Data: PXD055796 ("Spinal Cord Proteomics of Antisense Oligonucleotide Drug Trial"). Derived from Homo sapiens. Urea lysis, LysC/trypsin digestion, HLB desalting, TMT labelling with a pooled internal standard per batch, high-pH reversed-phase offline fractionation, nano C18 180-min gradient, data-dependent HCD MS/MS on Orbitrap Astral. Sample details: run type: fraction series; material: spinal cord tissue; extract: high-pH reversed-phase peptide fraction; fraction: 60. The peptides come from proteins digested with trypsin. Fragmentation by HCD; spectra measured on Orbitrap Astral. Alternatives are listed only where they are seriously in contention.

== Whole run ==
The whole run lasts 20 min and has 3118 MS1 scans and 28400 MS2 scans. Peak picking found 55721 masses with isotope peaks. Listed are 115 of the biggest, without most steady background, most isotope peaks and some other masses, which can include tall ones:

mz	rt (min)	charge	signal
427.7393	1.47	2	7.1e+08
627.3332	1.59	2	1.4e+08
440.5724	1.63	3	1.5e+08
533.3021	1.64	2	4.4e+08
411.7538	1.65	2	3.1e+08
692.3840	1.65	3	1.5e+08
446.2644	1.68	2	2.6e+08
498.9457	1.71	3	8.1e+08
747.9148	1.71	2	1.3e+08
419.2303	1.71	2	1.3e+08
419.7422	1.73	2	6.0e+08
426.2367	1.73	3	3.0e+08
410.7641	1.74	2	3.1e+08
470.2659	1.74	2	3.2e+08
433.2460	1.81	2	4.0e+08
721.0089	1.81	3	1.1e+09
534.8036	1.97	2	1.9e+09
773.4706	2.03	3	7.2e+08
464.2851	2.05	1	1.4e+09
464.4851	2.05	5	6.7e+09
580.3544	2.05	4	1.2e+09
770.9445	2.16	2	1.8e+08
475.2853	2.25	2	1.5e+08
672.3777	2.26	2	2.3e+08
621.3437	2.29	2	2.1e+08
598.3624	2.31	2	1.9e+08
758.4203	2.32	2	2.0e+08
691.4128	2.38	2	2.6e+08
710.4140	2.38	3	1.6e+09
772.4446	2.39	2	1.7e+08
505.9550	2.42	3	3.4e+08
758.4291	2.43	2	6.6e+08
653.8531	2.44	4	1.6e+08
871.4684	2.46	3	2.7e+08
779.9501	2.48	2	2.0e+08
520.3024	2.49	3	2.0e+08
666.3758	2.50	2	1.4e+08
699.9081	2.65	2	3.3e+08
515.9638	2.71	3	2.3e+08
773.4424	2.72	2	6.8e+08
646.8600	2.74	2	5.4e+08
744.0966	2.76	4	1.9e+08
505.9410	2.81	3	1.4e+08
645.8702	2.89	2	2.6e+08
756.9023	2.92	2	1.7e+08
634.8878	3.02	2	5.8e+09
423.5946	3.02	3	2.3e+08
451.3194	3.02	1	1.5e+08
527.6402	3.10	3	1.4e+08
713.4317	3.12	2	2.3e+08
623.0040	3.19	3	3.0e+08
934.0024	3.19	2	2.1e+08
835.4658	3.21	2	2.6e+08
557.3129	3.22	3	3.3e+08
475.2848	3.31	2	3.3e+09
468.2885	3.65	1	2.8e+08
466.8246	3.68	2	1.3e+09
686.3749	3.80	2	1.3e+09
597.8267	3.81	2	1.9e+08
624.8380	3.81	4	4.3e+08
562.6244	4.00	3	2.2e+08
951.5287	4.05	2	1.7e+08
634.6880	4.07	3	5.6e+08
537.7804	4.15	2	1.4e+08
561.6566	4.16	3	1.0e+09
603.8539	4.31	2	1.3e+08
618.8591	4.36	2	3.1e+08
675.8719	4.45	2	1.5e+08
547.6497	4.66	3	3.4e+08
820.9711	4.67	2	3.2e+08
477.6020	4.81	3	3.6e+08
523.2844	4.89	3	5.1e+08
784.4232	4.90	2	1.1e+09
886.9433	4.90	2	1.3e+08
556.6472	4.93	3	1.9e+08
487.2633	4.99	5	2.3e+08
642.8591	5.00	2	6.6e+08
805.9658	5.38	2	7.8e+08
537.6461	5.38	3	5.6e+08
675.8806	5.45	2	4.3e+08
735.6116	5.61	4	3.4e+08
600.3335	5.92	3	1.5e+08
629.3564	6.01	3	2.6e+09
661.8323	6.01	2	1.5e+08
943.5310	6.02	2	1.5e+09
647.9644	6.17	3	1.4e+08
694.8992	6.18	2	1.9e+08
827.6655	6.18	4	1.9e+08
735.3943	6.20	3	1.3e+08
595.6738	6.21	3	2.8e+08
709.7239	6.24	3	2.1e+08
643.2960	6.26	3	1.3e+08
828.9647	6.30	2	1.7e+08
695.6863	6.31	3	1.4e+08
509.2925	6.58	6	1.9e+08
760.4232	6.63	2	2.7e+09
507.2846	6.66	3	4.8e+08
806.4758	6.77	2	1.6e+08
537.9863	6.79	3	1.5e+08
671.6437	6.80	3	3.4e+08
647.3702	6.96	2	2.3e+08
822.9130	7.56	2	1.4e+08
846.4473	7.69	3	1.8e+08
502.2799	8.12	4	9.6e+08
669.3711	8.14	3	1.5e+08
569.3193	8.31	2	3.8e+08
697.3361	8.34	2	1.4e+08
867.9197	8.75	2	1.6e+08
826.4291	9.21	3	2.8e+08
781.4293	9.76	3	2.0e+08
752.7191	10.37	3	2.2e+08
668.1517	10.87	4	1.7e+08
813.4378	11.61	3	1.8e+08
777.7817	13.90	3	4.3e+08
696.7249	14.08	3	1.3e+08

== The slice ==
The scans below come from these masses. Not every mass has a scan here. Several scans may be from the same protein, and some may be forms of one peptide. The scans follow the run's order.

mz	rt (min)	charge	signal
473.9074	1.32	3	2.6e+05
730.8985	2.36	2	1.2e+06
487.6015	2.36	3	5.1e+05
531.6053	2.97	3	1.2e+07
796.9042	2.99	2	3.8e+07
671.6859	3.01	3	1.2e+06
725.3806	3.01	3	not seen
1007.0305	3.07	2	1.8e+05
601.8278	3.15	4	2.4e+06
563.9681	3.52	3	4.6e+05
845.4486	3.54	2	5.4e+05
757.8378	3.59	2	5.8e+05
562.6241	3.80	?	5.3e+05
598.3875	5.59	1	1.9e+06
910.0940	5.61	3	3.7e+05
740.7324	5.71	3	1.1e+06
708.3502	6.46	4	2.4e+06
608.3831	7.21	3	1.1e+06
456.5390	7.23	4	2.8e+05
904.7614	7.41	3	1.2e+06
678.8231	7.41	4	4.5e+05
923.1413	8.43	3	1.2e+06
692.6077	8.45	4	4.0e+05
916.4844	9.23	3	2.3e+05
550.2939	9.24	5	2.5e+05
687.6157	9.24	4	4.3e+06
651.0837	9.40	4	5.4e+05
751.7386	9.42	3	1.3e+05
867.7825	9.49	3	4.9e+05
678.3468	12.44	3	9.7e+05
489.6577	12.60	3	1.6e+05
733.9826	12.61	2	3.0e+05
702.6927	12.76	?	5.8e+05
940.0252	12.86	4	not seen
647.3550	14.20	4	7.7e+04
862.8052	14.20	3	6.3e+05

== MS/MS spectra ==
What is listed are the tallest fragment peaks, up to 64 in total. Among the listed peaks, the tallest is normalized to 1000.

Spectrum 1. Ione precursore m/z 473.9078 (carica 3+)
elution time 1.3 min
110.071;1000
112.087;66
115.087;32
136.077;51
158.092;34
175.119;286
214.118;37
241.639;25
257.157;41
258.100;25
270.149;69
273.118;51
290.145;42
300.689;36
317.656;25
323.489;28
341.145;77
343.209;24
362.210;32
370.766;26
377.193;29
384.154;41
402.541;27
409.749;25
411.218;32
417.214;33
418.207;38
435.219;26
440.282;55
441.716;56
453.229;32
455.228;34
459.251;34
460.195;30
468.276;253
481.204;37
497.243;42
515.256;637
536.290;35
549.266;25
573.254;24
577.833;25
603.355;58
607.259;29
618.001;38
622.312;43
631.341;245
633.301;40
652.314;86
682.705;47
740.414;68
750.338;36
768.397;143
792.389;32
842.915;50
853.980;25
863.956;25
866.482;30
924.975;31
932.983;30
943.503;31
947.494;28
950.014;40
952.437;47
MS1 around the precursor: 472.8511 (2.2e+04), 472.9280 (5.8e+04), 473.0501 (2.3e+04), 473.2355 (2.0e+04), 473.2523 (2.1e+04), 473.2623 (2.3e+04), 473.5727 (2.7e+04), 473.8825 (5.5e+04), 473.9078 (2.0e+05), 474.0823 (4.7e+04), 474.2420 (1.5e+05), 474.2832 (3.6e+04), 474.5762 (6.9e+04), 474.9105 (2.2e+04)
Peak assignments:
| m/z | ion |
|---|---|
| 175.119 | y1 |
| 290.145 | y2 |
| 418.207 | y3 |
| 515.256 | y4 |
| 652.314 | y5 |
| 952.437 | y7 |
| 468.276 | b1 |
| 631.341 | b2 |
| 768.397 | b3 |
| 453.229 | b4++ |
| 158.092 | y1-NH3 |
| 273.118 | y2-NH3 |
| 497.243 | y4-H2O |
| 317.656 | y5-H2O++ |
| 440.282 | a1 |
| 341.145 | PQD internal |
| 110.071 | immonium H |
| 112.087 | immonium R-NH3 |
| 136.077 | immonium Y |
Matches: {"(+304.21)-YYHHPQDR": "almost certain"}
Protein: Heterogeneous nuclear ribonucleoprotein U-like protein 2 (HNRNPUL2, Q1KMD3)

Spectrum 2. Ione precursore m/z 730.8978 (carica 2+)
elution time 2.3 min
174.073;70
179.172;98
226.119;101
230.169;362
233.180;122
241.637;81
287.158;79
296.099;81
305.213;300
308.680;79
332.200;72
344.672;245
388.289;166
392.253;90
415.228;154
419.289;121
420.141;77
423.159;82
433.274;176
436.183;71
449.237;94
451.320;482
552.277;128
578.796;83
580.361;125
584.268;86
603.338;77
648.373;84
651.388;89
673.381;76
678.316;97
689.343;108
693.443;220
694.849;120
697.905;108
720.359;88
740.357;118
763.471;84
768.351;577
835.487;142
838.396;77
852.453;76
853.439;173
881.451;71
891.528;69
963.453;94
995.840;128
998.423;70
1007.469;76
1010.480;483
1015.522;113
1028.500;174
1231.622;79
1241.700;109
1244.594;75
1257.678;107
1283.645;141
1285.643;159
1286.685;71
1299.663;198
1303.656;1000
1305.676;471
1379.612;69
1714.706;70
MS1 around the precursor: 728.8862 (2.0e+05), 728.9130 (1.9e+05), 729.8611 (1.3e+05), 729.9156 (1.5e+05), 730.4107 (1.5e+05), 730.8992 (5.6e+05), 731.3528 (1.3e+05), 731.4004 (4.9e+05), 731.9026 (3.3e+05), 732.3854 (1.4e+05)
Peak assignments:
| m/z | ion |
|---|---|
| 451.320 | y1 |
| 580.361 | y2 |
| 693.443 | y3 |
| 392.253 | b1 |
| 552.277 | b2 |
| 768.351 | b4 |
| 1010.480 | b6 |
| 740.357 | a4 |
| 305.213 | tag ion |
Matches: {"(+304.21)-SC(+57.02)SELEK(+304.21)": "highly likely"}
Protein: Putative hydrolase DDAH2 (DDAH2, O95865)

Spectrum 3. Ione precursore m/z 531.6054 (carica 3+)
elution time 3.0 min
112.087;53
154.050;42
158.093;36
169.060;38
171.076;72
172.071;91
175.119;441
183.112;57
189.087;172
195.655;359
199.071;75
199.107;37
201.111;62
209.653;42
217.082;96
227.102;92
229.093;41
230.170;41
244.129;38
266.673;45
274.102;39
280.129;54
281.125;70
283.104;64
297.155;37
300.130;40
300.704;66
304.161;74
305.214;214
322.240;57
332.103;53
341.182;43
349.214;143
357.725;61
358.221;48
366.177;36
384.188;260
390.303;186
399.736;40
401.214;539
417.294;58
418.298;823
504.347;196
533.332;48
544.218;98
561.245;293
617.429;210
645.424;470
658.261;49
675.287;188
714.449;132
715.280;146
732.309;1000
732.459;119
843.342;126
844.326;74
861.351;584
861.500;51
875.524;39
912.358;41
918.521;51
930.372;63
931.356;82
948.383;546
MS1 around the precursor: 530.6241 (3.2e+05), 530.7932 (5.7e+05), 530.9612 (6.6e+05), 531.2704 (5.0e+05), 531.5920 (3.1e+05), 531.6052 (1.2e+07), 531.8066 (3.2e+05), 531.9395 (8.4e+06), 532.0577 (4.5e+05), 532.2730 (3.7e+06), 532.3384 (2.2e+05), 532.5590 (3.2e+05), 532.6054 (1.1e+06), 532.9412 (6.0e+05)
Peak assignments:
| m/z | ion |
|---|---|
| 175.119 | y1 |
| 304.161 | y2 |
| 401.214 | y3 |
| 201.111 | y3++ |
| 561.245 | y4 |
| 281.125 | y4++ |
| 675.287 | y5 |
| 732.309 | y6 |
| 861.351 | y7 |
| 948.383 | y8 |
| 418.298 | b1 |
| 645.424 | b3 |
| 732.459 | b4 |
| 861.500 | b5 |
| 918.521 | b6 |
| 158.093 | y1-NH3 |
| 384.188 | y3-NH3 |
| 544.218 | y4-NH3 |
| 658.261 | y5-NH3 |
| 715.280 | y6-NH3 |
| 843.342 | y7-H2O |
| 844.326 | y7-NH3 |
| 930.372 | y8-H2O |
| 931.356 | y8-NH3 |
| 714.449 | b4-H2O |
| 390.303 | a1 |
| 504.347 | a2 |
| 617.429 | a3 |
| 172.071 | GN internal |
| 189.087 | SE-CO internal |
| 199.071 | SE-H2O internal |
| 199.107 | PE-CO internal |
| 217.082 | SE internal |
| 227.102 | PE internal |
| 274.102 | SEG internal |
| 332.103 | GNC(+57.02) internal |
| 112.087 | immonium R-NH3 |
| 305.214 | tag ion |
Matches: {"(+304.21)-INISEGNC(+57.02)PER": "almost certain"}
Protein: Poly(rC)-binding protein 2 (PCBP2, Q15366) (or a close relative)

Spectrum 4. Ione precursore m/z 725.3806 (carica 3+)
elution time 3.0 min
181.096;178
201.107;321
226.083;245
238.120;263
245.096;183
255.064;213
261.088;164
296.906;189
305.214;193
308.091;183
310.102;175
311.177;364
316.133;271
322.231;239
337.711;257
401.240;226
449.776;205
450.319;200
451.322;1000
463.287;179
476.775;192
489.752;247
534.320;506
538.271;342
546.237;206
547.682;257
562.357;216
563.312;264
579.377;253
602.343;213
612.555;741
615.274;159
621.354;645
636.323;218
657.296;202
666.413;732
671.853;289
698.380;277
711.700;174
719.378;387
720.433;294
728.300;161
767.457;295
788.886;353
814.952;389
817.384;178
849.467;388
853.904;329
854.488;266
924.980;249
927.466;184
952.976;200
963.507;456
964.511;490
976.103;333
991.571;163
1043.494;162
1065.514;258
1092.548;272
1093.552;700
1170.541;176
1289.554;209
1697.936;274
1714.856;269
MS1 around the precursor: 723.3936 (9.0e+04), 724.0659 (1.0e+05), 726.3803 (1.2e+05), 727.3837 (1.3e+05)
Peak assignments:
| m/z | ion |
|---|---|
| 451.322 | y1 |
| 579.377 | y2 |
| 666.413 | y3 |
| 767.457 | y4 |
| 854.488 | y5 |
| 463.287 | b2 |
| 534.320 | b3 |
| 621.354 | b4 |
| 720.433 | b5 |
| 849.467 | b6 |
| 963.507 | b7 |
| 1092.548 | b8 |
| 562.357 | y2-NH3 |
| 719.378 | precursor-H2O+++ |
| 316.133 | PMS internal |
| 305.214 | tag ion |
| 964.511 | b7 isotope |
Matches: {"(+304.21)-SAASVENEPMSTSQK(+304.21)": "almost certain"}
Protein: Very large A-kinase anchor protein (CRYBG3, Q68DQ2)

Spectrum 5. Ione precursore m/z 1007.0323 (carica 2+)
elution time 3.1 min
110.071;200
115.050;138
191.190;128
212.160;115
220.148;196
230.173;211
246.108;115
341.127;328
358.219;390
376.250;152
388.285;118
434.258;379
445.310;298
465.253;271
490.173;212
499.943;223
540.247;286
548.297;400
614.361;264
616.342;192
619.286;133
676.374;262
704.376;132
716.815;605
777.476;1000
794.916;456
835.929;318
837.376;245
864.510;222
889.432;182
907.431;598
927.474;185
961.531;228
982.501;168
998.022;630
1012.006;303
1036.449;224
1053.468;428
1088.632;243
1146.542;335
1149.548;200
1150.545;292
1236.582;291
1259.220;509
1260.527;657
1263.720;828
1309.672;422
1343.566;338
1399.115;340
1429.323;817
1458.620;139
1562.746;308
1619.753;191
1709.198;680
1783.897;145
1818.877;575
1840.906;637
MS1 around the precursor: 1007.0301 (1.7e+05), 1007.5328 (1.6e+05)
Peak assignments:
| m/z | ion |
|---|---|
| 777.476 | y5 |
| 864.510 | y6 |
| 434.258 | b1 |
| 548.297 | b2 |
| 907.431 | b5 |
| 1036.449 | b6 |
| 1149.548 | b7 |
| 1236.582 | b8 |
| 1562.746 | b12 |
| 1088.632 | y8-H2O |
| 889.432 | b5-H2O |
| 998.022 | precursor-H2O++ |
Matches: {"(+304.21)-ENC(+57.02)QAELSPAASK(+304.21)": "almost certain"}
Protein: Very large A-kinase anchor protein (CRYBG3, Q68DQ2)

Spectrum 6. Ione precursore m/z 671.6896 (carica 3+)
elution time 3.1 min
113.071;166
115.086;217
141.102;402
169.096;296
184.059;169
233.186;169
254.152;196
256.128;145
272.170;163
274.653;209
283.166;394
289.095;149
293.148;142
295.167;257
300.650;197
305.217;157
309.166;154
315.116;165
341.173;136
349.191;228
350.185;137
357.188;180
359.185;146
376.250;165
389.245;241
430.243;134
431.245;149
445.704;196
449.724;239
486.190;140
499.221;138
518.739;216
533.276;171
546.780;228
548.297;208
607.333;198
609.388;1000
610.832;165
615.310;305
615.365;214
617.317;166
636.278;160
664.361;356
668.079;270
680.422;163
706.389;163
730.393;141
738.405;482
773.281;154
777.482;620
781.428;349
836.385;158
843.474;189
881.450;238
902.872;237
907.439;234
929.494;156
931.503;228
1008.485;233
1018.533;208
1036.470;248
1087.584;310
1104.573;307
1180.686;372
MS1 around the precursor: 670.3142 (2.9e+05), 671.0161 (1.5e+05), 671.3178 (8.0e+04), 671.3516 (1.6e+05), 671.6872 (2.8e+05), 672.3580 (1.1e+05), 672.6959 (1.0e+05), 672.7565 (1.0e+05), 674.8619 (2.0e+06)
Same neutral mass as scan 5, in a different charge state and at about the same time. The peaks in common include that scan's b2, b5, b6 and y5.
Peak assignments:
| m/z | ion |
|---|---|
| 609.388 | y3 |
| 680.422 | y4 |
| 777.482 | y5 |
| 389.245 | y5++ |
| 548.297 | b2 |
| 836.385 | b4 |
| 907.439 | b5 |
| 1036.470 | b6 |
Matches: {"(+304.21)-ENC(+57.02)QAELSPAASK(+304.21)": "almost certain"}
Protein: Very large A-kinase anchor protein (CRYBG3, Q68DQ2)

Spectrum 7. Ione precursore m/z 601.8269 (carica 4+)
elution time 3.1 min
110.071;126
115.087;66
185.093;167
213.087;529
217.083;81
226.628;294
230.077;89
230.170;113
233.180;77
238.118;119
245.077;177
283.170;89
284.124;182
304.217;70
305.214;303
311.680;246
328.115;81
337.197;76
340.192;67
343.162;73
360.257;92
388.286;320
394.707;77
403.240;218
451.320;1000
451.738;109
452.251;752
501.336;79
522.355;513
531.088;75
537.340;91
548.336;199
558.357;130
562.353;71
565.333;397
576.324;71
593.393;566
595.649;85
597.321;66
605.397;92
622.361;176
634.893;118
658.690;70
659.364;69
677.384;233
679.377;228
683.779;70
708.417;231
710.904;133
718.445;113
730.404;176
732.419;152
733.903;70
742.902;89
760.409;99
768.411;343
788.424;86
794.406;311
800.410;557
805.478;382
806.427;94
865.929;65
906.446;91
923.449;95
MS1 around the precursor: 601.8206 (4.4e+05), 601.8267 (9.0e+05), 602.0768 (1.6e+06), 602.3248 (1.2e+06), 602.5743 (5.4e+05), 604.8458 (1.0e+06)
Peak assignments:
| m/z | ion |
|---|---|
| 451.320 | y1 |
| 522.355 | y2 |
| 593.393 | y3 |
| 708.417 | y4 |
| 805.478 | y5 |
| 403.240 | y5++ |
| 452.251 | b1 |
| 565.333 | b2 |
| 622.361 | b3 |
| 679.377 | b4 |
| 794.406 | b5 |
| 923.449 | b6 |
| 742.902 | b8++ |
| 800.410 | b9++ |
| 906.446 | b11++ |
| 732.419 | y8-H2O++ |
| 501.336 | b2-CH4SO |
| 558.357 | b3-CH4SO |
| 730.404 | b5-CH4SO |
| 733.903 | b8-H2O++ |
| 537.340 | a2 |
| 597.321 | precursor-H2O++++ |
| 185.093 | DP-CO internal |
| 213.087 | DP internal |
| 217.083 | DE-CO internal |
| 230.077 | GGD internal |
| 245.077 | DE internal |
| 284.124 | PDA internal |
| 328.115 | DPD internal |
| 343.162 | LGGD internal |
| 548.336 | K(+304.21)D internal |
| 562.353 | EK(+304.21) internal |
| 806.427 | DEEK(+304.21) internal |
| 305.214 | tag ion |
Matches: {"(+304.21)-M(+15.99)LGGDEEK(+304.21)DPDAAK(+304.21)": "almost certain"}
Protein: Complexin-1 (CPLX1, O14810)

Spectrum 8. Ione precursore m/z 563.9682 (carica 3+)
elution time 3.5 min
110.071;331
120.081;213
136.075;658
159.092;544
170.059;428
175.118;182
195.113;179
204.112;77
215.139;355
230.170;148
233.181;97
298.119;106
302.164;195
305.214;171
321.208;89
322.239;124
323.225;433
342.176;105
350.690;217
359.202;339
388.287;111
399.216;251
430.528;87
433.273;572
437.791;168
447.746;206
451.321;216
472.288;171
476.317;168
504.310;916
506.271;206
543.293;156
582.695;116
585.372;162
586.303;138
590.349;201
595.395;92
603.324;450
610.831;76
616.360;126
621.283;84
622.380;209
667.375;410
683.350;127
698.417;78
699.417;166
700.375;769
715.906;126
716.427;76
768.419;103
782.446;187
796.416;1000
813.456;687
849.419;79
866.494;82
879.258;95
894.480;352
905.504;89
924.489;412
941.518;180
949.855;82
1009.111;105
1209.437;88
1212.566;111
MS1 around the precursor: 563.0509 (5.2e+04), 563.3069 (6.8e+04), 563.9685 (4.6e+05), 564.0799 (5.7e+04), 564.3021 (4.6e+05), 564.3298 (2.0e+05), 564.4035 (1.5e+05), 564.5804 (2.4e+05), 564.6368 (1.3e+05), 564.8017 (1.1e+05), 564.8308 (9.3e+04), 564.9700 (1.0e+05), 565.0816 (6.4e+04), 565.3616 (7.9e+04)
Peak assignments:
| m/z | ion |
|---|---|
| 175.118 | y1 |
| 506.271 | y4 |
| 603.324 | y5 |
| 302.164 | y5++ |
| 700.375 | y6 |
| 350.690 | y6++ |
| 399.216 | y7++ |
| 894.480 | y8 |
| 447.746 | y8++ |
| 433.273 | b1 |
| 504.310 | b2 |
| 667.375 | b3 |
| 796.416 | b4 |
| 586.303 | y5-NH3 |
| 683.350 | y6-NH3 |
| 342.176 | y6-NH3++ |
| 476.317 | a2 |
| 768.419 | a4 |
| 195.113 | PP internal |
| 136.075 | immonium Y |
| 305.214 | tag ion |
Matches: {"(+304.21)-QAYEPPPPPAYR": "almost certain"}
Protein: Thyroid receptor-interacting protein 6 (TRIP6, Q15654)

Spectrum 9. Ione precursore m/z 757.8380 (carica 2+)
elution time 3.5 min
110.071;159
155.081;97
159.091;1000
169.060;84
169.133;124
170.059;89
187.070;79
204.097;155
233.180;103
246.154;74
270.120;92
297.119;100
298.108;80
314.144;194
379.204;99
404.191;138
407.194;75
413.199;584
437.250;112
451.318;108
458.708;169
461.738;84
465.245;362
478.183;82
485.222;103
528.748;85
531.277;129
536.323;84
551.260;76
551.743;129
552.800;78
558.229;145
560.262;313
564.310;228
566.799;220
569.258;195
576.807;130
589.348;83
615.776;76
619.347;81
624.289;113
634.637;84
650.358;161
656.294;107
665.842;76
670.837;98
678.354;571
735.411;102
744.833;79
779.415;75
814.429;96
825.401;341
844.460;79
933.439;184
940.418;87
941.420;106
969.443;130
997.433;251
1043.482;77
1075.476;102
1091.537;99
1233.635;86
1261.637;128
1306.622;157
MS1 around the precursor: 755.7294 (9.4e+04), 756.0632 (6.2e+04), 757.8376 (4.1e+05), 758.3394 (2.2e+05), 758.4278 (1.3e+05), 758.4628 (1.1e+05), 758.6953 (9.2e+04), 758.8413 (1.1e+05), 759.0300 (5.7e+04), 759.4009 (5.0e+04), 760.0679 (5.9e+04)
Peak assignments:
| m/z | ion |
|---|---|
| 204.097 | y2 |
| 465.245 | b1 |
| 564.310 | b2 |
| 678.354 | b3 |
| 825.401 | b4 |
| 940.418 | b5 |
| 997.433 | b6 |
| 187.070 | y2-NH3 |
| 314.144 | y3-H2O |
| 558.229 | y5-NH3 |
| 933.439 | b6-CH4SO |
| 437.250 | a1 |
| 536.323 | a2 |
| 650.358 | a3 |
| 969.443 | a6 |
| 159.091 | immonium W |
Matches: {"(+304.21)-C(+57.02)VNM(+15.99)DGWQAN": "almost certain"}
Protein: S-adenosylhomocysteine hydrolase-like protein 1 (AHCYL1, O43865)

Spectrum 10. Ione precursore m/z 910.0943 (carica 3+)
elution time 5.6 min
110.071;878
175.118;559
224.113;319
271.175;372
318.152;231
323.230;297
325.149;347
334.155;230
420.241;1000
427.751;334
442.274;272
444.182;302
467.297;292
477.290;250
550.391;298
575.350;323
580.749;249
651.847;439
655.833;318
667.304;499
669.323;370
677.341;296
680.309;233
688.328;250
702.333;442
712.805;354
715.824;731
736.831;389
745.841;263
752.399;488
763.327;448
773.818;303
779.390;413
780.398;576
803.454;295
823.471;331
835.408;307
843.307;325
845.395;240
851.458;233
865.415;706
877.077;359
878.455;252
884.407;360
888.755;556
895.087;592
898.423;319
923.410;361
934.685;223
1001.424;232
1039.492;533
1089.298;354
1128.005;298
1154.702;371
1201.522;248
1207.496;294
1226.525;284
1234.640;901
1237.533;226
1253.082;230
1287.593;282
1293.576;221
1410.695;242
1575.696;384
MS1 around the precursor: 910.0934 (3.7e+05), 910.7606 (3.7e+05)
Peak assignments:
| m/z | ion |
|---|---|
| 175.118 | y1 |
| 575.350 | y5 |
| 803.454 | y7 |
| 1234.640 | y11 |
| 845.395 | y15++ |
| 420.241 | b1 |
| 667.304 | b3 |
| 780.398 | b4 |
| 1039.492 | b6 |
| 271.175 | y2-NH3 |
| 677.341 | y12-H2O++ |
| 1410.695 | y13-H2O |
| 888.755 | precursor-CH4SO+++ |
| 110.071 | immonium H |
Matches: {"(+304.21)-N(+0.98)SC(+57.02)IVC(+57.02)NM(+15.99)GHSNTEIDVTSLR": "more likely than not"}
Protein: S-adenosylhomocysteine hydrolase-like protein 1 (AHCYL1, O43865), if the peptide is right

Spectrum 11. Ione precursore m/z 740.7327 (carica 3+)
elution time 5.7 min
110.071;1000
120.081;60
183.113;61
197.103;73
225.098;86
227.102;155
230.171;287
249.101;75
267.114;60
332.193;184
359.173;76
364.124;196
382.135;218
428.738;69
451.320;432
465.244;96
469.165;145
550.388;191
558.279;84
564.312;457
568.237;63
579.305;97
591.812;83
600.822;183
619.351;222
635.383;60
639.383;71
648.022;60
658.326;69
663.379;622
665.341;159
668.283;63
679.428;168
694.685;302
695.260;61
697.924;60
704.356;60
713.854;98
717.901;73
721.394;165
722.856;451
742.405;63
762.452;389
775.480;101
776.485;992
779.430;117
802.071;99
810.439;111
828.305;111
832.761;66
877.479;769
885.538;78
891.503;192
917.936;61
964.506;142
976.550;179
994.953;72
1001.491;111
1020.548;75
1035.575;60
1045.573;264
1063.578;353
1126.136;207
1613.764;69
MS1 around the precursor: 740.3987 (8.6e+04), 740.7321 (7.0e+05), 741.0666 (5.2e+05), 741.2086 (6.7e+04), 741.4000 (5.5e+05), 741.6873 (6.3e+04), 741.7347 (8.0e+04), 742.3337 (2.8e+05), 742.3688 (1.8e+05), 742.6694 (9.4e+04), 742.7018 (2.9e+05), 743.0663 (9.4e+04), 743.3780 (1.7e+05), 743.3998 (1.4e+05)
Peak assignments:
| m/z | ion |
|---|---|
| 451.320 | y1 |
| 550.388 | y2 |
| 679.428 | y3 |
| 776.485 | y4 |
| 891.503 | y5 |
| 1020.548 | y6 |
| 579.305 | y7++ |
| 465.244 | b1 |
| 564.312 | b2 |
| 663.379 | b3 |
| 762.452 | b4 |
| 877.479 | b5 |
| 976.550 | b6 |
| 1063.578 | b7 |
| 600.822 | b8++ |
| 665.341 | b9++ |
| 722.856 | b10++ |
| 1045.573 | b7-H2O |
| 591.812 | b8-H2O++ |
| 713.854 | b10-H2O++ |
| 635.383 | a3 |
| 1035.575 | a7 |
| 197.103 | SH-CO internal |
| 225.098 | SH internal |
| 227.102 | PE internal |
| 364.124 | HED-H2O internal |
| 382.135 | HED internal |
| 469.165 | SHED internal |
| 110.071 | immonium H |
Matches: {"(+304.21)-C(+57.02)VVVDVSHEDPEVK(+304.21)": "almost certain"}
Protein: Immunoglobulin gamma-1 heavy chain (P0DOX5) (or a close relative)

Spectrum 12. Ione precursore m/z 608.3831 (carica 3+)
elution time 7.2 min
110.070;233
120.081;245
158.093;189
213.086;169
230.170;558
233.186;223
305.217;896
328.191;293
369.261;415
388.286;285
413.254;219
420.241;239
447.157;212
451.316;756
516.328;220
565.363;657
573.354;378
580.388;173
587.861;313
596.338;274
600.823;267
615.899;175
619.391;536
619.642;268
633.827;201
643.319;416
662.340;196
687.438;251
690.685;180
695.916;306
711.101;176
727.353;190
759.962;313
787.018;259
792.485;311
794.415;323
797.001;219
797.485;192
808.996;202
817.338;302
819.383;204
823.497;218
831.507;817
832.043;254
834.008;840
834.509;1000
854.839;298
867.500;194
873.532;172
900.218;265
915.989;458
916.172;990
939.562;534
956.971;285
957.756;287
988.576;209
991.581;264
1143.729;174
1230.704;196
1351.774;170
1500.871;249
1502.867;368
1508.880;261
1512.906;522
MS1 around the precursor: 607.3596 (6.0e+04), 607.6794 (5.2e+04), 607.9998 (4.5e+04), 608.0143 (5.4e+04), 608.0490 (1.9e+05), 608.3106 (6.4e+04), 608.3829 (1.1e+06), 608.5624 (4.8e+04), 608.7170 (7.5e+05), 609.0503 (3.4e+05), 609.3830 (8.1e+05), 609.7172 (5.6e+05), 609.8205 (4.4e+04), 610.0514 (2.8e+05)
Peak assignments:
| m/z | ion |
|---|---|
| 451.316 | y1 |
| 565.363 | y2 |
| 792.485 | y4 |
| 939.562 | y5 |
| 369.261 | b1++ |
| 516.328 | b3++ |
| 573.354 | b4++ |
| 120.081 | immonium F |
Matches: {"(+304.21)-K(+304.21)FFNLNK(+304.21)": "almost certain"}
Protein: Cytoplasmic aconitate hydratase (ACO1, P21399)

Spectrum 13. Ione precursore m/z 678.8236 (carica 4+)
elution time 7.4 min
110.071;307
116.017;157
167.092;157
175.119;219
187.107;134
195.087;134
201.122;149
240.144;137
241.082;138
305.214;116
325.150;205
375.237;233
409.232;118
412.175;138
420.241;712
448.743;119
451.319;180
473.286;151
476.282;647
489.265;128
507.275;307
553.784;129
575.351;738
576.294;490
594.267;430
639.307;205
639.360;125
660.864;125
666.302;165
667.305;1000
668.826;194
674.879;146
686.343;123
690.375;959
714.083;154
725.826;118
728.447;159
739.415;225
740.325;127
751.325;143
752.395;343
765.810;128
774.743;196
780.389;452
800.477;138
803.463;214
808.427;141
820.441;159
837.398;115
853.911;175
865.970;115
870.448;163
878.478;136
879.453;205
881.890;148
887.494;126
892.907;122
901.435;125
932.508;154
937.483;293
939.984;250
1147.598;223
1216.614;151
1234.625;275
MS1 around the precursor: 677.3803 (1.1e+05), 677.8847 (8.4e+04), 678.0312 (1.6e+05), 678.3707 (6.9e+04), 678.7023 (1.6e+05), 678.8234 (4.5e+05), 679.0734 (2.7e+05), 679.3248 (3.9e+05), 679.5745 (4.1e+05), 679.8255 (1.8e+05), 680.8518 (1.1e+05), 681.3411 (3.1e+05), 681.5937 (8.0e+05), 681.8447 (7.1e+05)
Peak assignments:
| m/z | ion |
|---|---|
| 175.119 | y1 |
| 375.237 | y3 |
| 476.282 | y4 |
| 575.351 | y5 |
| 690.375 | y6 |
| 803.463 | y7 |
| 932.508 | y8 |
| 1147.598 | y10 |
| 1234.625 | y11 |
| 686.343 | y12++ |
| 837.398 | y15++ |
| 420.241 | b1 |
| 507.275 | b2 |
| 667.305 | b3 |
| 780.389 | b4 |
| 879.453 | b5 |
| 1216.614 | y11-H2O |
| 489.265 | b2-H2O |
| 881.890 | b13-H2O++ |
| 639.307 | a3 |
| 752.395 | a4 |
| 167.092 | GH-CO internal |
| 195.087 | GH internal |
| 201.122 | VT internal |
| 110.071 | immonium H |
| 305.214 | tag ion |
Matches: {"(+304.21)-N(+0.98)SC(+57.02)IVC(+57.02)NMGHSNTEIDVTSLR": "almost certain"}
Protein: S-adenosylhomocysteine hydrolase-like protein 1 (AHCYL1, O43865)

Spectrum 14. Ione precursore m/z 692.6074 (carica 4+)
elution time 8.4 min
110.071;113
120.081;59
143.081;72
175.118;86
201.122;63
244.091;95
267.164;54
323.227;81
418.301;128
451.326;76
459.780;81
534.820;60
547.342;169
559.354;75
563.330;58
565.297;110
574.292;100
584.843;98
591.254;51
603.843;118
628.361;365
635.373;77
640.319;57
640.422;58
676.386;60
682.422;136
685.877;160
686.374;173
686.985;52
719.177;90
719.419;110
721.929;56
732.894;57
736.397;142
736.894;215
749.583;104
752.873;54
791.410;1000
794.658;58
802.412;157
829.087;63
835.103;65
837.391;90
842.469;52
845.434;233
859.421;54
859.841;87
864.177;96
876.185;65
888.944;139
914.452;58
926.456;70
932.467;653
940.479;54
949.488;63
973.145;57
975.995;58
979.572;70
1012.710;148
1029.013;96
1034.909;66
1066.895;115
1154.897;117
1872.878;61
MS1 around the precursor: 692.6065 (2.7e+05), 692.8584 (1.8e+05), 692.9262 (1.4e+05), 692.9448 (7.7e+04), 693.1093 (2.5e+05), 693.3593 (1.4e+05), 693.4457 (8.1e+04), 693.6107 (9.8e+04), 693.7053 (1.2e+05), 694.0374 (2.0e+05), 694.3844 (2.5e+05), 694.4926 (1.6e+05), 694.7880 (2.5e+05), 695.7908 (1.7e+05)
Peak assignments:
| m/z | ion |
|---|---|
| 175.118 | y1 |
| 682.422 | y6 |
| 584.843 | y11++ |
| 628.361 | y12++ |
| 685.877 | y13++ |
| 736.397 | y14++ |
| 845.434 | y16++ |
| 888.944 | y17++ |
| 932.467 | y18++ |
| 418.301 | b1 |
| 547.342 | b2 |
| 676.386 | b3 |
| 791.410 | b4 |
| 979.572 | y9-NH3 |
| 143.081 | AA internal |
| 201.122 | IS internal |
| 686.374 | y13++ isotope |
| 736.894 | y14++ isotope |
Matches: {"(+304.21)-LEEDISSSMTN(+0.98)STAASRPPVTLR": "almost certain"}
Protein: Poly(rC)-binding protein 2 (PCBP2, Q15366)

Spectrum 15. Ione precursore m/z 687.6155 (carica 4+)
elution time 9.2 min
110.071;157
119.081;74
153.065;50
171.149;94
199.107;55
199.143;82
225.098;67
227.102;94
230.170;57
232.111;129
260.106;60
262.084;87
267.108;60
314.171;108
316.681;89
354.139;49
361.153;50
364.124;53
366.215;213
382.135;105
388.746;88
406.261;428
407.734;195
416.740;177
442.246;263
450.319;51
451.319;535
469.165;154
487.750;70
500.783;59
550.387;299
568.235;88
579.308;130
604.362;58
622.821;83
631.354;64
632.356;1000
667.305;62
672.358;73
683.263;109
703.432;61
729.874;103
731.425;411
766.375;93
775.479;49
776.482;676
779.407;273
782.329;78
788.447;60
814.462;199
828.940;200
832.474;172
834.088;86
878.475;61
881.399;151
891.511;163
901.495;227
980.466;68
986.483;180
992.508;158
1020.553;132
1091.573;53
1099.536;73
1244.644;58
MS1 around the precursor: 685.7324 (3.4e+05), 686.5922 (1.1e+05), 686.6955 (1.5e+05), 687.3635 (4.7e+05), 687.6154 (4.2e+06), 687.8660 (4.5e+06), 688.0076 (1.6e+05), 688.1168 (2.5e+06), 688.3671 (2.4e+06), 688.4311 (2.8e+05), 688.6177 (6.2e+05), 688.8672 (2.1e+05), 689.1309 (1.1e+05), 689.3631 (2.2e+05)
Relative to scan 11, this peptide measures about 527.26 Da heavier. The peaks in common include scan 11's y1, y2, y4, y5, y6 and y7++. Shifted by that mass, divided by the ion's charge: that scan's b1 to 992.508 (b6 here), b2 to 1091.573 (b7 here), b10++ to 986.483 (b15++ here).
Peak assignments:
| m/z | ion |
|---|---|
| 451.319 | y1 |
| 550.387 | y2 |
| 776.482 | y4 |
| 388.746 | y4++ |
| 891.511 | y5 |
| 1020.553 | y6 |
| 579.308 | y7++ |
| 1244.644 | y8 |
| 622.821 | y8++ |
| 672.358 | y9++ |
| 729.874 | y10++ |
| 779.407 | y11++ |
| 828.940 | y12++ |
| 878.475 | y13++ |
| 406.261 | b1 |
| 632.356 | b3 |
| 731.425 | b4 |
| 832.474 | b5 |
| 992.508 | b6 |
| 1091.573 | b7 |
| 986.483 | b15++ |
| 1099.536 | b17++ |
| 814.462 | b5-H2O |
| 604.362 | a3 |
| 703.432 | a4 |
| 171.149 | VV-CO internal |
| 199.107 | PE-CO internal |
| 199.143 | VV internal |
| 225.098 | SH internal |
| 227.102 | PE internal |
| 232.111 | C(+57.02)V-CO internal |
| 260.106 | C(+57.02)V internal |
| 262.084 | TC(+57.02) internal |
| 267.108 | HE internal |
| 314.171 | VVD internal |
| 354.139 | SHE internal |
| 361.153 | VTC(+57.02) internal |
| 364.124 | HED-H2O internal |
| 382.135 | HED internal |
| 469.165 | SHED internal |
| 110.071 | immonium H |
Matches: {"(+304.21)-TPEVTC(+57.02)VVVDVSHEDPEVK(+304.21)": "almost certain"}
Protein: Immunoglobulin gamma-1 heavy chain (P0DOX5) (or a close relative)

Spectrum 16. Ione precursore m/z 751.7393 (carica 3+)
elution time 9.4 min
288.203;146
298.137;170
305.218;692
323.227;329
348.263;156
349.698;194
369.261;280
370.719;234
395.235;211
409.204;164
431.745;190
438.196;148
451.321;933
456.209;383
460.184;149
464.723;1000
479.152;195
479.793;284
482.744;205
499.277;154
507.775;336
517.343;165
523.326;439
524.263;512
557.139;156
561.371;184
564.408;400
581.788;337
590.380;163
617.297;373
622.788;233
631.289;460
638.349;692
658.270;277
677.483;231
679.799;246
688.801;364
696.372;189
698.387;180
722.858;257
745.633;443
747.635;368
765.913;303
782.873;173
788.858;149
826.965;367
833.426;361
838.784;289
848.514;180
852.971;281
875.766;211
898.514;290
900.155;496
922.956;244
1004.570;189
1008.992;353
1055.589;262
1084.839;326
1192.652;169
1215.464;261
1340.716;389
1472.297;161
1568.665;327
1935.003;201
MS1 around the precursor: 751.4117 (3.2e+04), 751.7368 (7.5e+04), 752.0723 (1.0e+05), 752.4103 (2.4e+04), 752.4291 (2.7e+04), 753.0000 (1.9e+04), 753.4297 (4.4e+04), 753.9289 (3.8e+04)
Peak assignments:
| m/z | ion |
|---|---|
| 451.321 | y1 |
| 564.408 | y2 |
| 677.483 | y3 |
| 698.387 | b3 |
| 349.698 | b3++ |
| 464.723 | b5++ |
| 631.289 | b8++ |
| 688.801 | b9++ |
| 788.858 | b11++ |
| 456.209 | b5-NH3++ |
| 679.799 | b9-H2O++ |
Matches: {"(+304.21)-QQHDDFADDISLLK(+304.21)": "almost certain"}
Protein: Beta-secretase 1 (BACE1, P56817)

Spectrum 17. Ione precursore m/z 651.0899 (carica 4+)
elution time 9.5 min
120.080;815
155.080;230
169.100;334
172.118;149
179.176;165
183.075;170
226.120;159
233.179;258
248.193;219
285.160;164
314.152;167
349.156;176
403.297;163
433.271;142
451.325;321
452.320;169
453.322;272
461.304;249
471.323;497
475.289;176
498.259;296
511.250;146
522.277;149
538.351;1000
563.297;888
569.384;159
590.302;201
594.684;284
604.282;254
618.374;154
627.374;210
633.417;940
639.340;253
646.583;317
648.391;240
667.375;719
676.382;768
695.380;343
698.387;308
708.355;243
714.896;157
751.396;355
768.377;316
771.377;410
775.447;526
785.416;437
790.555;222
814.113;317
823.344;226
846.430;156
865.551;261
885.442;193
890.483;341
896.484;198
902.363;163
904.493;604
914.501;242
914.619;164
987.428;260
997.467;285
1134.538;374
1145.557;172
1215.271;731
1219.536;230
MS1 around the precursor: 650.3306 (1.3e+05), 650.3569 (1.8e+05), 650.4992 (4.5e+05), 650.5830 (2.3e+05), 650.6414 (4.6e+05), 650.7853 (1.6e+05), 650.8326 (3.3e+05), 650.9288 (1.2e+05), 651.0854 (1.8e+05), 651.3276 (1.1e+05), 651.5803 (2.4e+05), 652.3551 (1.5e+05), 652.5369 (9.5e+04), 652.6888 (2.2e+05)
Peak assignments:
| m/z | ion |
|---|---|
| 451.325 | y1 |
| 538.351 | y2 |
| 698.387 | y3 |
| 785.416 | y4 |
| 1134.538 | y7 |
| 708.355 | y10++ |
| 563.297 | b2 |
| 676.382 | b3 |
| 775.447 | b4 |
| 904.493 | b5 |
| 768.377 | y4-NH3 |
| 648.391 | a3 |
| 646.583 | precursor-H2O++++ |
| 226.120 | GPA internal |
| 120.080 | immonium F |
Matches: {"(+304.21)-EELVEPQGPAISDFSC(+57.02)SK(+304.21)": "almost certain"}
Protein: Very large A-kinase anchor protein (CRYBG3, Q68DQ2)

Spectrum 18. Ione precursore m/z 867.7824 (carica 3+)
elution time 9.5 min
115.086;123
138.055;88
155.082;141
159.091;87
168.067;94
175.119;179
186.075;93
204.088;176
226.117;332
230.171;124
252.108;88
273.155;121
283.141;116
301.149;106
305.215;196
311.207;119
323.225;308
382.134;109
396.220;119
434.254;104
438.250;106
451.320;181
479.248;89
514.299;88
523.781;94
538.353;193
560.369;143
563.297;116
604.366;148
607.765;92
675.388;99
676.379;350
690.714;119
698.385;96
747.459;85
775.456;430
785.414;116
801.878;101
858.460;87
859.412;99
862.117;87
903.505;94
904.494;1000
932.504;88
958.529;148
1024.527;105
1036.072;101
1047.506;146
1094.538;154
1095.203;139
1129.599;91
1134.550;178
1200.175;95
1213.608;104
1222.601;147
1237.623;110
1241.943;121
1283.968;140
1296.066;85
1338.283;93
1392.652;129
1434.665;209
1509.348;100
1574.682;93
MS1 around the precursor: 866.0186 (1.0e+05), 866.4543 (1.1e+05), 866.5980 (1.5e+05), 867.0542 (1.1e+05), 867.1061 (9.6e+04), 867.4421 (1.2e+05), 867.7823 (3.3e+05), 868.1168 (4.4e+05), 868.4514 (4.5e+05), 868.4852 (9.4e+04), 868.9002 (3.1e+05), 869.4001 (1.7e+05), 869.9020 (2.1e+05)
The same neutral mass as scan 17, in a different charge state and at about the same time. Recurring here: scan 17's b3, b4, b5, y1, y2, y3, y4 and y7.
Peak assignments:
| m/z | ion |
|---|---|
| 451.320 | y1 |
| 538.353 | y2 |
| 698.385 | y3 |
| 785.414 | y4 |
| 1047.506 | y6 |
| 1134.550 | y7 |
| 434.254 | b1 |
| 563.297 | b2 |
| 676.379 | b3 |
| 775.456 | b4 |
| 904.494 | b5 |
| 1129.599 | b7 |
| 747.459 | a4 |
| 862.117 | precursor-NH3+++ |
| 226.117 | GPA internal |
| 283.141 | PQG internal |
| 305.215 | tag ion |
Matches: {"(+304.21)-EELVEPQGPAISDFSC(+57.02)SK(+304.21)": "almost certain"}
Protein: Very large A-kinase anchor protein (CRYBG3, Q68DQ2)

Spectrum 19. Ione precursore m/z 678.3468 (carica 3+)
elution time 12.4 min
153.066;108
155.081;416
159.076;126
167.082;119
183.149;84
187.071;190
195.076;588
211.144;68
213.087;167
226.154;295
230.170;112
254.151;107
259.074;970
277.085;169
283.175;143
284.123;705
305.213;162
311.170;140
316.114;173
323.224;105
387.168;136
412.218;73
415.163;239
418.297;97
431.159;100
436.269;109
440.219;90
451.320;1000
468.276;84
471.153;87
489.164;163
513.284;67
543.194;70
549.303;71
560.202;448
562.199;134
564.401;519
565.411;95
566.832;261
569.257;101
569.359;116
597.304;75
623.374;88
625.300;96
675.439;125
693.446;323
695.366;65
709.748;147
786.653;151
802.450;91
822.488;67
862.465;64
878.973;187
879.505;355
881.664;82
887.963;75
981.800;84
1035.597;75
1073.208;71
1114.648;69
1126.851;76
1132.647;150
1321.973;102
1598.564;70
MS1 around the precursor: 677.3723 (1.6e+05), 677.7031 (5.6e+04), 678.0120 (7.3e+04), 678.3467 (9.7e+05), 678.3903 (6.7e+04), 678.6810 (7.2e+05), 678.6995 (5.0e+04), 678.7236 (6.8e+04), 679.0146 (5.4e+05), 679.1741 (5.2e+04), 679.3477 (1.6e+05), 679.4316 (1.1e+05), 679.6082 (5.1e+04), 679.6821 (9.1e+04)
Peak assignments:
| m/z | ion |
|---|---|
| 451.320 | y1 |
| 564.401 | y2 |
| 693.446 | y3 |
| 822.488 | y4 |
| 879.505 | y5 |
| 1035.597 | y7 |
| 1132.647 | y8 |
| 566.832 | y8++ |
| 623.374 | y9++ |
| 878.973 | y14++ |
| 277.085 | b2 |
| 489.164 | b4 |
| 560.202 | b5 |
| 675.439 | y3-H2O |
| 1114.648 | y8-H2O |
| 213.087 | b2-CH4SO |
| 259.074 | b2-H2O |
| 471.153 | b4-H2O |
| 155.081 | PG internal |
| 159.076 | DA-CO internal |
| 183.149 | PL-CO internal |
| 187.071 | DA internal |
| 211.144 | PL internal |
| 254.151 | PGV internal |
| 284.123 | PDA internal |
| 311.170 | PGVG internal |
| 316.114 | GEE internal |
| 415.163 | PDAM internal |
| 431.159 | M(+15.99)PDA internal |
| 569.257 | PGVGEE internal |
| 625.300 | PDAMPL internal |
| 305.213 | tag ion |
Matches: {"(+42.01)-SM(+15.99)PDAMPLPGVGEELK(+304.21)": "almost certain"}
Protein: S-adenosylhomocysteine hydrolase-like protein 1 (AHCYL1, O43865)

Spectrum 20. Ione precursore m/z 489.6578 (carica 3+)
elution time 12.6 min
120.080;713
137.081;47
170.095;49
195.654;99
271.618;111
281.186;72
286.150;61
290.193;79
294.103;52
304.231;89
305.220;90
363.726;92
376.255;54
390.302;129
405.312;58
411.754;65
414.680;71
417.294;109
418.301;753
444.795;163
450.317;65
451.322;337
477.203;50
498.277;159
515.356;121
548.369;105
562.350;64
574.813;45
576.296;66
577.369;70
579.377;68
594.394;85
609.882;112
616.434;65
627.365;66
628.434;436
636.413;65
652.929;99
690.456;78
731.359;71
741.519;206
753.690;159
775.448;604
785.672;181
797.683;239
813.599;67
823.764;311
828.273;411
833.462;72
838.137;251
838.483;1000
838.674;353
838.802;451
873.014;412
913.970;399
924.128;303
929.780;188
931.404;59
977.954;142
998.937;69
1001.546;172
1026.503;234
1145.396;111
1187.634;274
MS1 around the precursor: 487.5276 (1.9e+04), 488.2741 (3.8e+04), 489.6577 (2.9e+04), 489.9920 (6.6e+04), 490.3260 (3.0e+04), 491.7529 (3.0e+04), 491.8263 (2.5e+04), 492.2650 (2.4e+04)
Peak assignments:
| m/z | ion |
|---|---|
| 451.322 | y1 |
| 579.377 | y2 |
| 290.193 | y2++ |
| 363.726 | y3++ |
| 418.301 | b1 |
| 515.356 | b2 |
| 628.434 | b3 |
| 741.519 | b4 |
| 562.350 | y2-NH3 |
| 411.754 | y4-NH3++ |
| 390.302 | a1 |
| 120.080 | immonium F |
Matches: {"(+304.21)-IPLIFQK(+304.21)": "almost certain"}
Protein: Rho GTPase-activating protein 18 (ARHGAP18, Q8N392)

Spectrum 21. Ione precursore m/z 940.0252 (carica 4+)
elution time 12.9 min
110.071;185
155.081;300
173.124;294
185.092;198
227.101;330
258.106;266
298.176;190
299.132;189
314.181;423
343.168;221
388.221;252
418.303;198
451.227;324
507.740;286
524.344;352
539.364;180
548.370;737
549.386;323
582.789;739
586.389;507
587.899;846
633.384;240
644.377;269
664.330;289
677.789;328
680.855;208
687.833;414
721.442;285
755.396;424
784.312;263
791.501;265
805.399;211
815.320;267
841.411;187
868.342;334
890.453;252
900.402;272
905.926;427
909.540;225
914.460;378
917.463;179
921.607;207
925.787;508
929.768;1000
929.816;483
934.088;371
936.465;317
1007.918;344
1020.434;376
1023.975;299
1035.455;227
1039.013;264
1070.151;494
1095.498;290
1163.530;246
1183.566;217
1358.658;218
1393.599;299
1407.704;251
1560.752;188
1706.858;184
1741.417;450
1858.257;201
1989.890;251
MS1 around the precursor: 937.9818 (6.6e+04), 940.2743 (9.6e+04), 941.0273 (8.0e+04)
Peak assignments:
| m/z | ion |
|---|---|
| 548.370 | y2 |
| 539.364 | y4++ |
| 587.899 | y5++ |
| 791.501 | y8++ |
| 644.377 | b3 |
| 451.227 | b5++ |
| 1039.013 | b17++ |
| 110.071 | immonium H |
Matches: {"(+304.21)-THTC(+57.02)PPC(+57.02)PAPELLGGPSVFLFPPK(+304.21)PK(+304.21)": "highly likely"}
Protein: Immunoglobulin gamma-1 heavy chain (P0DOX5) (or a close relative)

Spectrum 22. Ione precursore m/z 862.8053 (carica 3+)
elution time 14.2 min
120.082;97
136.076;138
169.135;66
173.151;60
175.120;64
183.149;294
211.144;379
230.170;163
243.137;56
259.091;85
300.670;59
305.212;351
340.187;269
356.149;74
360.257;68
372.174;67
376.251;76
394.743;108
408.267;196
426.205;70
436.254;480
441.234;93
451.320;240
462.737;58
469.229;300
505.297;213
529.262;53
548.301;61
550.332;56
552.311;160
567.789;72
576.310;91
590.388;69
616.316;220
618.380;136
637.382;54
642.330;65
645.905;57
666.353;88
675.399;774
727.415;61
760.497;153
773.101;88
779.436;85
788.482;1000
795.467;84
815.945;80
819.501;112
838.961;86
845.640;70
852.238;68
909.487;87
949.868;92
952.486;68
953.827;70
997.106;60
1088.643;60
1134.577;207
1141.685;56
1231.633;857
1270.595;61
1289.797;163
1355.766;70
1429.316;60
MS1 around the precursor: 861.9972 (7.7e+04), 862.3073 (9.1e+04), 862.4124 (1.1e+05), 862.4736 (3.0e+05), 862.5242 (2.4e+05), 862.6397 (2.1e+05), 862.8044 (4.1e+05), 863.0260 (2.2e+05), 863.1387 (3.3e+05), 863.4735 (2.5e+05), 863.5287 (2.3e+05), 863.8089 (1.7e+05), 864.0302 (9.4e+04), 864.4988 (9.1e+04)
Peak assignments:
| m/z | ion |
|---|---|
| 175.120 | y1 |
| 552.311 | y4 |
| 666.353 | y5 |
| 779.436 | y6 |
| 1134.577 | y9 |
| 567.789 | y9++ |
| 1231.633 | y10 |
| 616.316 | y10++ |
| 376.251 | b1 |
| 505.297 | b2 |
| 618.380 | b3 |
| 675.399 | b4 |
| 788.482 | b5 |
| 1355.766 | b10 |
| 590.388 | a3 |
| 183.149 | IP-CO internal |
| 211.144 | IP internal |
| 259.091 | EE internal |
| 340.187 | PLE internal |
| 372.174 | LEE internal |
| 469.229 | PLEE internal |
| 136.076 | immonium Y |
| 305.212 | tag ion |
Matches: {"(+304.21)-AELGIPLEEVPPEEINYLTR": "almost certain"}
Protein: Isopentenyl-diphosphate Delta-isomerase 1 (IDI1, Q13907)

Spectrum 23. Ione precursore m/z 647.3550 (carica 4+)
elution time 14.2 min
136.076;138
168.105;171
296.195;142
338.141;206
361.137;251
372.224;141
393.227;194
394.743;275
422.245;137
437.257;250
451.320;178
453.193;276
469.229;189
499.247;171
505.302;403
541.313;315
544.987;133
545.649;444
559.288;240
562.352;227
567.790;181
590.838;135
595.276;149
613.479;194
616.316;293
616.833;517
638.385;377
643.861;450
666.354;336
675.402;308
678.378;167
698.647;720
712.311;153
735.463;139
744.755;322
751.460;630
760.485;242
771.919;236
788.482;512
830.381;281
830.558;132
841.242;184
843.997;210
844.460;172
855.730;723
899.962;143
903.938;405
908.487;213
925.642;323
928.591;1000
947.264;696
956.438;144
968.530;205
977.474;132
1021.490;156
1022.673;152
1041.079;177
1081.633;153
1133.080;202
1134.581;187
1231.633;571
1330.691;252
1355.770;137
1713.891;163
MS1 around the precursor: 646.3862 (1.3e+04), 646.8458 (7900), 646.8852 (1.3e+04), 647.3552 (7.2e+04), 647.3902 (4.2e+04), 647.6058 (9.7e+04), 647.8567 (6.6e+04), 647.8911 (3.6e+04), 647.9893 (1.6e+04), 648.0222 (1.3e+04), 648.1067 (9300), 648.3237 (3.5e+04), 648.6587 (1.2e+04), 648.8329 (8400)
The same neutral mass as scan 22, in a different charge state and at about the same time. Recurring here: that scan's b4, b5, b10, y5, y9, y9++, y10 and y10++.
Peak assignments:
| m/z | ion |
|---|---|
| 666.354 | y5 |
| 908.487 | y7 |
| 1134.581 | y9 |
| 567.790 | y9++ |
| 1231.633 | y10 |
| 616.316 | y10++ |
| 1330.691 | y11 |
| 899.962 | y15++ |
| 505.302 | b2 |
| 675.402 | b4 |
| 788.482 | b5 |
| 1355.770 | b10 |
| 372.224 | y3-NH3 |
| 559.288 | y9-NH3++ |
| 760.485 | a5 |
| 453.193 | PPEE internal |
| 469.229 | PLEE internal |
| 136.076 | immonium Y |
Matches: {"(+304.21)-AELGIPLEEVPPEEINYLTR": "highly likely"}
Protein: Isopentenyl-diphosphate Delta-isomerase 1 (IDI1, Q13907)

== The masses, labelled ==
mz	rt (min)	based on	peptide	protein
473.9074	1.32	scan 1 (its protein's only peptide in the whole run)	(+304.21)-YYHHPQDR	HNRNPUL2 (rests on one peptide)
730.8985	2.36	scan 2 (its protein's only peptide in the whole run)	(+304.21)-SC(+57.02)SELEK(+304.21)	DDAH2 (rests on one peptide)
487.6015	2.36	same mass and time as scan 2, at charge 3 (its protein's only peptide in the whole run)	(+304.21)-SC(+57.02)SELEK(+304.21)	DDAH2 (rests on one peptide)
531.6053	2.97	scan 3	(+304.21)-INISEGNC(+57.02)PER	PCBP2 (or a close relative)
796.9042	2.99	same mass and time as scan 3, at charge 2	(+304.21)-INISEGNC(+57.02)PER	PCBP2 (or a close relative)
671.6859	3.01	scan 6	(+304.21)-ENC(+57.02)QAELSPAASK(+304.21)	CRYBG3
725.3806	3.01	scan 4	(+304.21)-SAASVENEPMSTSQK(+304.21)	CRYBG3
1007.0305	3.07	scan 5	(+304.21)-ENC(+57.02)QAELSPAASK(+304.21)	CRYBG3
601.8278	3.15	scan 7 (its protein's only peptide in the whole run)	(+304.21)-M(+15.99)LGGDEEK(+304.21)DPDAAK(+304.21)	CPLX1 (rests on one peptide)
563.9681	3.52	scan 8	(+304.21)-QAYEPPPPPAYR	TRIP6
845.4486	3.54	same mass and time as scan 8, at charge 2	(+304.21)-QAYEPPPPPAYR	TRIP6
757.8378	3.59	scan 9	(+304.21)-C(+57.02)VNM(+15.99)DGWQAN	AHCYL1
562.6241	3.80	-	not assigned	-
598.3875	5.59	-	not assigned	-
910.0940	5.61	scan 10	(+304.21)-N(+0.98)SC(+57.02)IVC(+57.02)NM(+15.99)GHSNTEIDVTSLR (uncertain)	AHCYL1, if the peptide is right
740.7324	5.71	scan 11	(+304.21)-C(+57.02)VVVDVSHEDPEVK(+304.21)	Immunoglobulin gamma-1 heavy chain (P0DOX5) (or a close relative)
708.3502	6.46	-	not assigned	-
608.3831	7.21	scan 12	(+304.21)-K(+304.21)FFNLNK(+304.21)	ACO1
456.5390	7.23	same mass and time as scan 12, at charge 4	(+304.21)-K(+304.21)FFNLNK(+304.21)	ACO1
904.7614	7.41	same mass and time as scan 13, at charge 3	(+304.21)-N(+0.98)SC(+57.02)IVC(+57.02)NMGHSNTEIDVTSLR	AHCYL1
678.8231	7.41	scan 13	(+304.21)-N(+0.98)SC(+57.02)IVC(+57.02)NMGHSNTEIDVTSLR	AHCYL1
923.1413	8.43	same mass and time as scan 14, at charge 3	(+304.21)-LEEDISSSMTN(+0.98)STAASRPPVTLR	PCBP2
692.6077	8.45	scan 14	(+304.21)-LEEDISSSMTN(+0.98)STAASRPPVTLR	PCBP2
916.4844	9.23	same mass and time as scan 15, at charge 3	(+304.21)-TPEVTC(+57.02)VVVDVSHEDPEVK(+304.21)	Immunoglobulin gamma-1 heavy chain (P0DOX5) (or a close relative)
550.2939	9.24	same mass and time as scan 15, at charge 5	(+304.21)-TPEVTC(+57.02)VVVDVSHEDPEVK(+304.21)	Immunoglobulin gamma-1 heavy chain (P0DOX5) (or a close relative)
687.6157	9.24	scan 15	(+304.21)-TPEVTC(+57.02)VVVDVSHEDPEVK(+304.21)	Immunoglobulin gamma-1 heavy chain (P0DOX5) (or a close relative)
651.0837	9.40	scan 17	(+304.21)-EELVEPQGPAISDFSC(+57.02)SK(+304.21)	CRYBG3
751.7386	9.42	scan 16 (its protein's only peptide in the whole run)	(+304.21)-QQHDDFADDISLLK(+304.21)	BACE1 (rests on one peptide)
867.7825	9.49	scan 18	(+304.21)-EELVEPQGPAISDFSC(+57.02)SK(+304.21)	CRYBG3
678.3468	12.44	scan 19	(+42.01)-SM(+15.99)PDAMPLPGVGEELK(+304.21)	AHCYL1
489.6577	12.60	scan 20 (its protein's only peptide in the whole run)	(+304.21)-IPLIFQK(+304.21)	ARHGAP18 (rests on one peptide)
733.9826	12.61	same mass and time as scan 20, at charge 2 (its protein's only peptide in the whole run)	(+304.21)-IPLIFQK(+304.21)	ARHGAP18 (rests on one peptide)
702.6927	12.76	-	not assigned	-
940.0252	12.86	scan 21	(+304.21)-THTC(+57.02)PPC(+57.02)PAPELLGGPSVFLFPPK(+304.21)PK(+304.21)	Immunoglobulin gamma-1 heavy chain (P0DOX5) (or a close relative)
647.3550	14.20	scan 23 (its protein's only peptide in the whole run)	(+304.21)-AELGIPLEEVPPEEINYLTR	IDI1 (rests on one peptide)
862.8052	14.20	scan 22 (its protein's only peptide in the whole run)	(+304.21)-AELGIPLEEVPPEEINYLTR	IDI1 (rests on one peptide)

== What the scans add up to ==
- Scans 3 and 14: 2 peptides of Poly(rC)-binding protein 2 (PCBP2, Q15366). These scans cover residues 47-57 and 79-101 of its 365 residues. 1 of the peptides could also come from a close relative.
- Scans 4, 5, 6, 17 and 18: 3 peptides of Very large A-kinase anchor protein (CRYBG3, Q68DQ2). These scans cover residues 47-61, 424-441 and 905-917 of its 2970 residues.
- Scans 9, 13 and 19: 3 peptides of S-adenosylhomocysteine hydrolase-like protein 1 (AHCYL1, O43865). These scans cover residues 2-17, 215-224 and 390-410 of its 530 residues. Scan 10 may belong here too.
- Scans 11, 15 and 21: 3 peptides of Immunoglobulin gamma-1 heavy chain (P0DOX5). These scans cover residues 225-250 and 258-276 of its 449 residues. Each could also come from a close relative.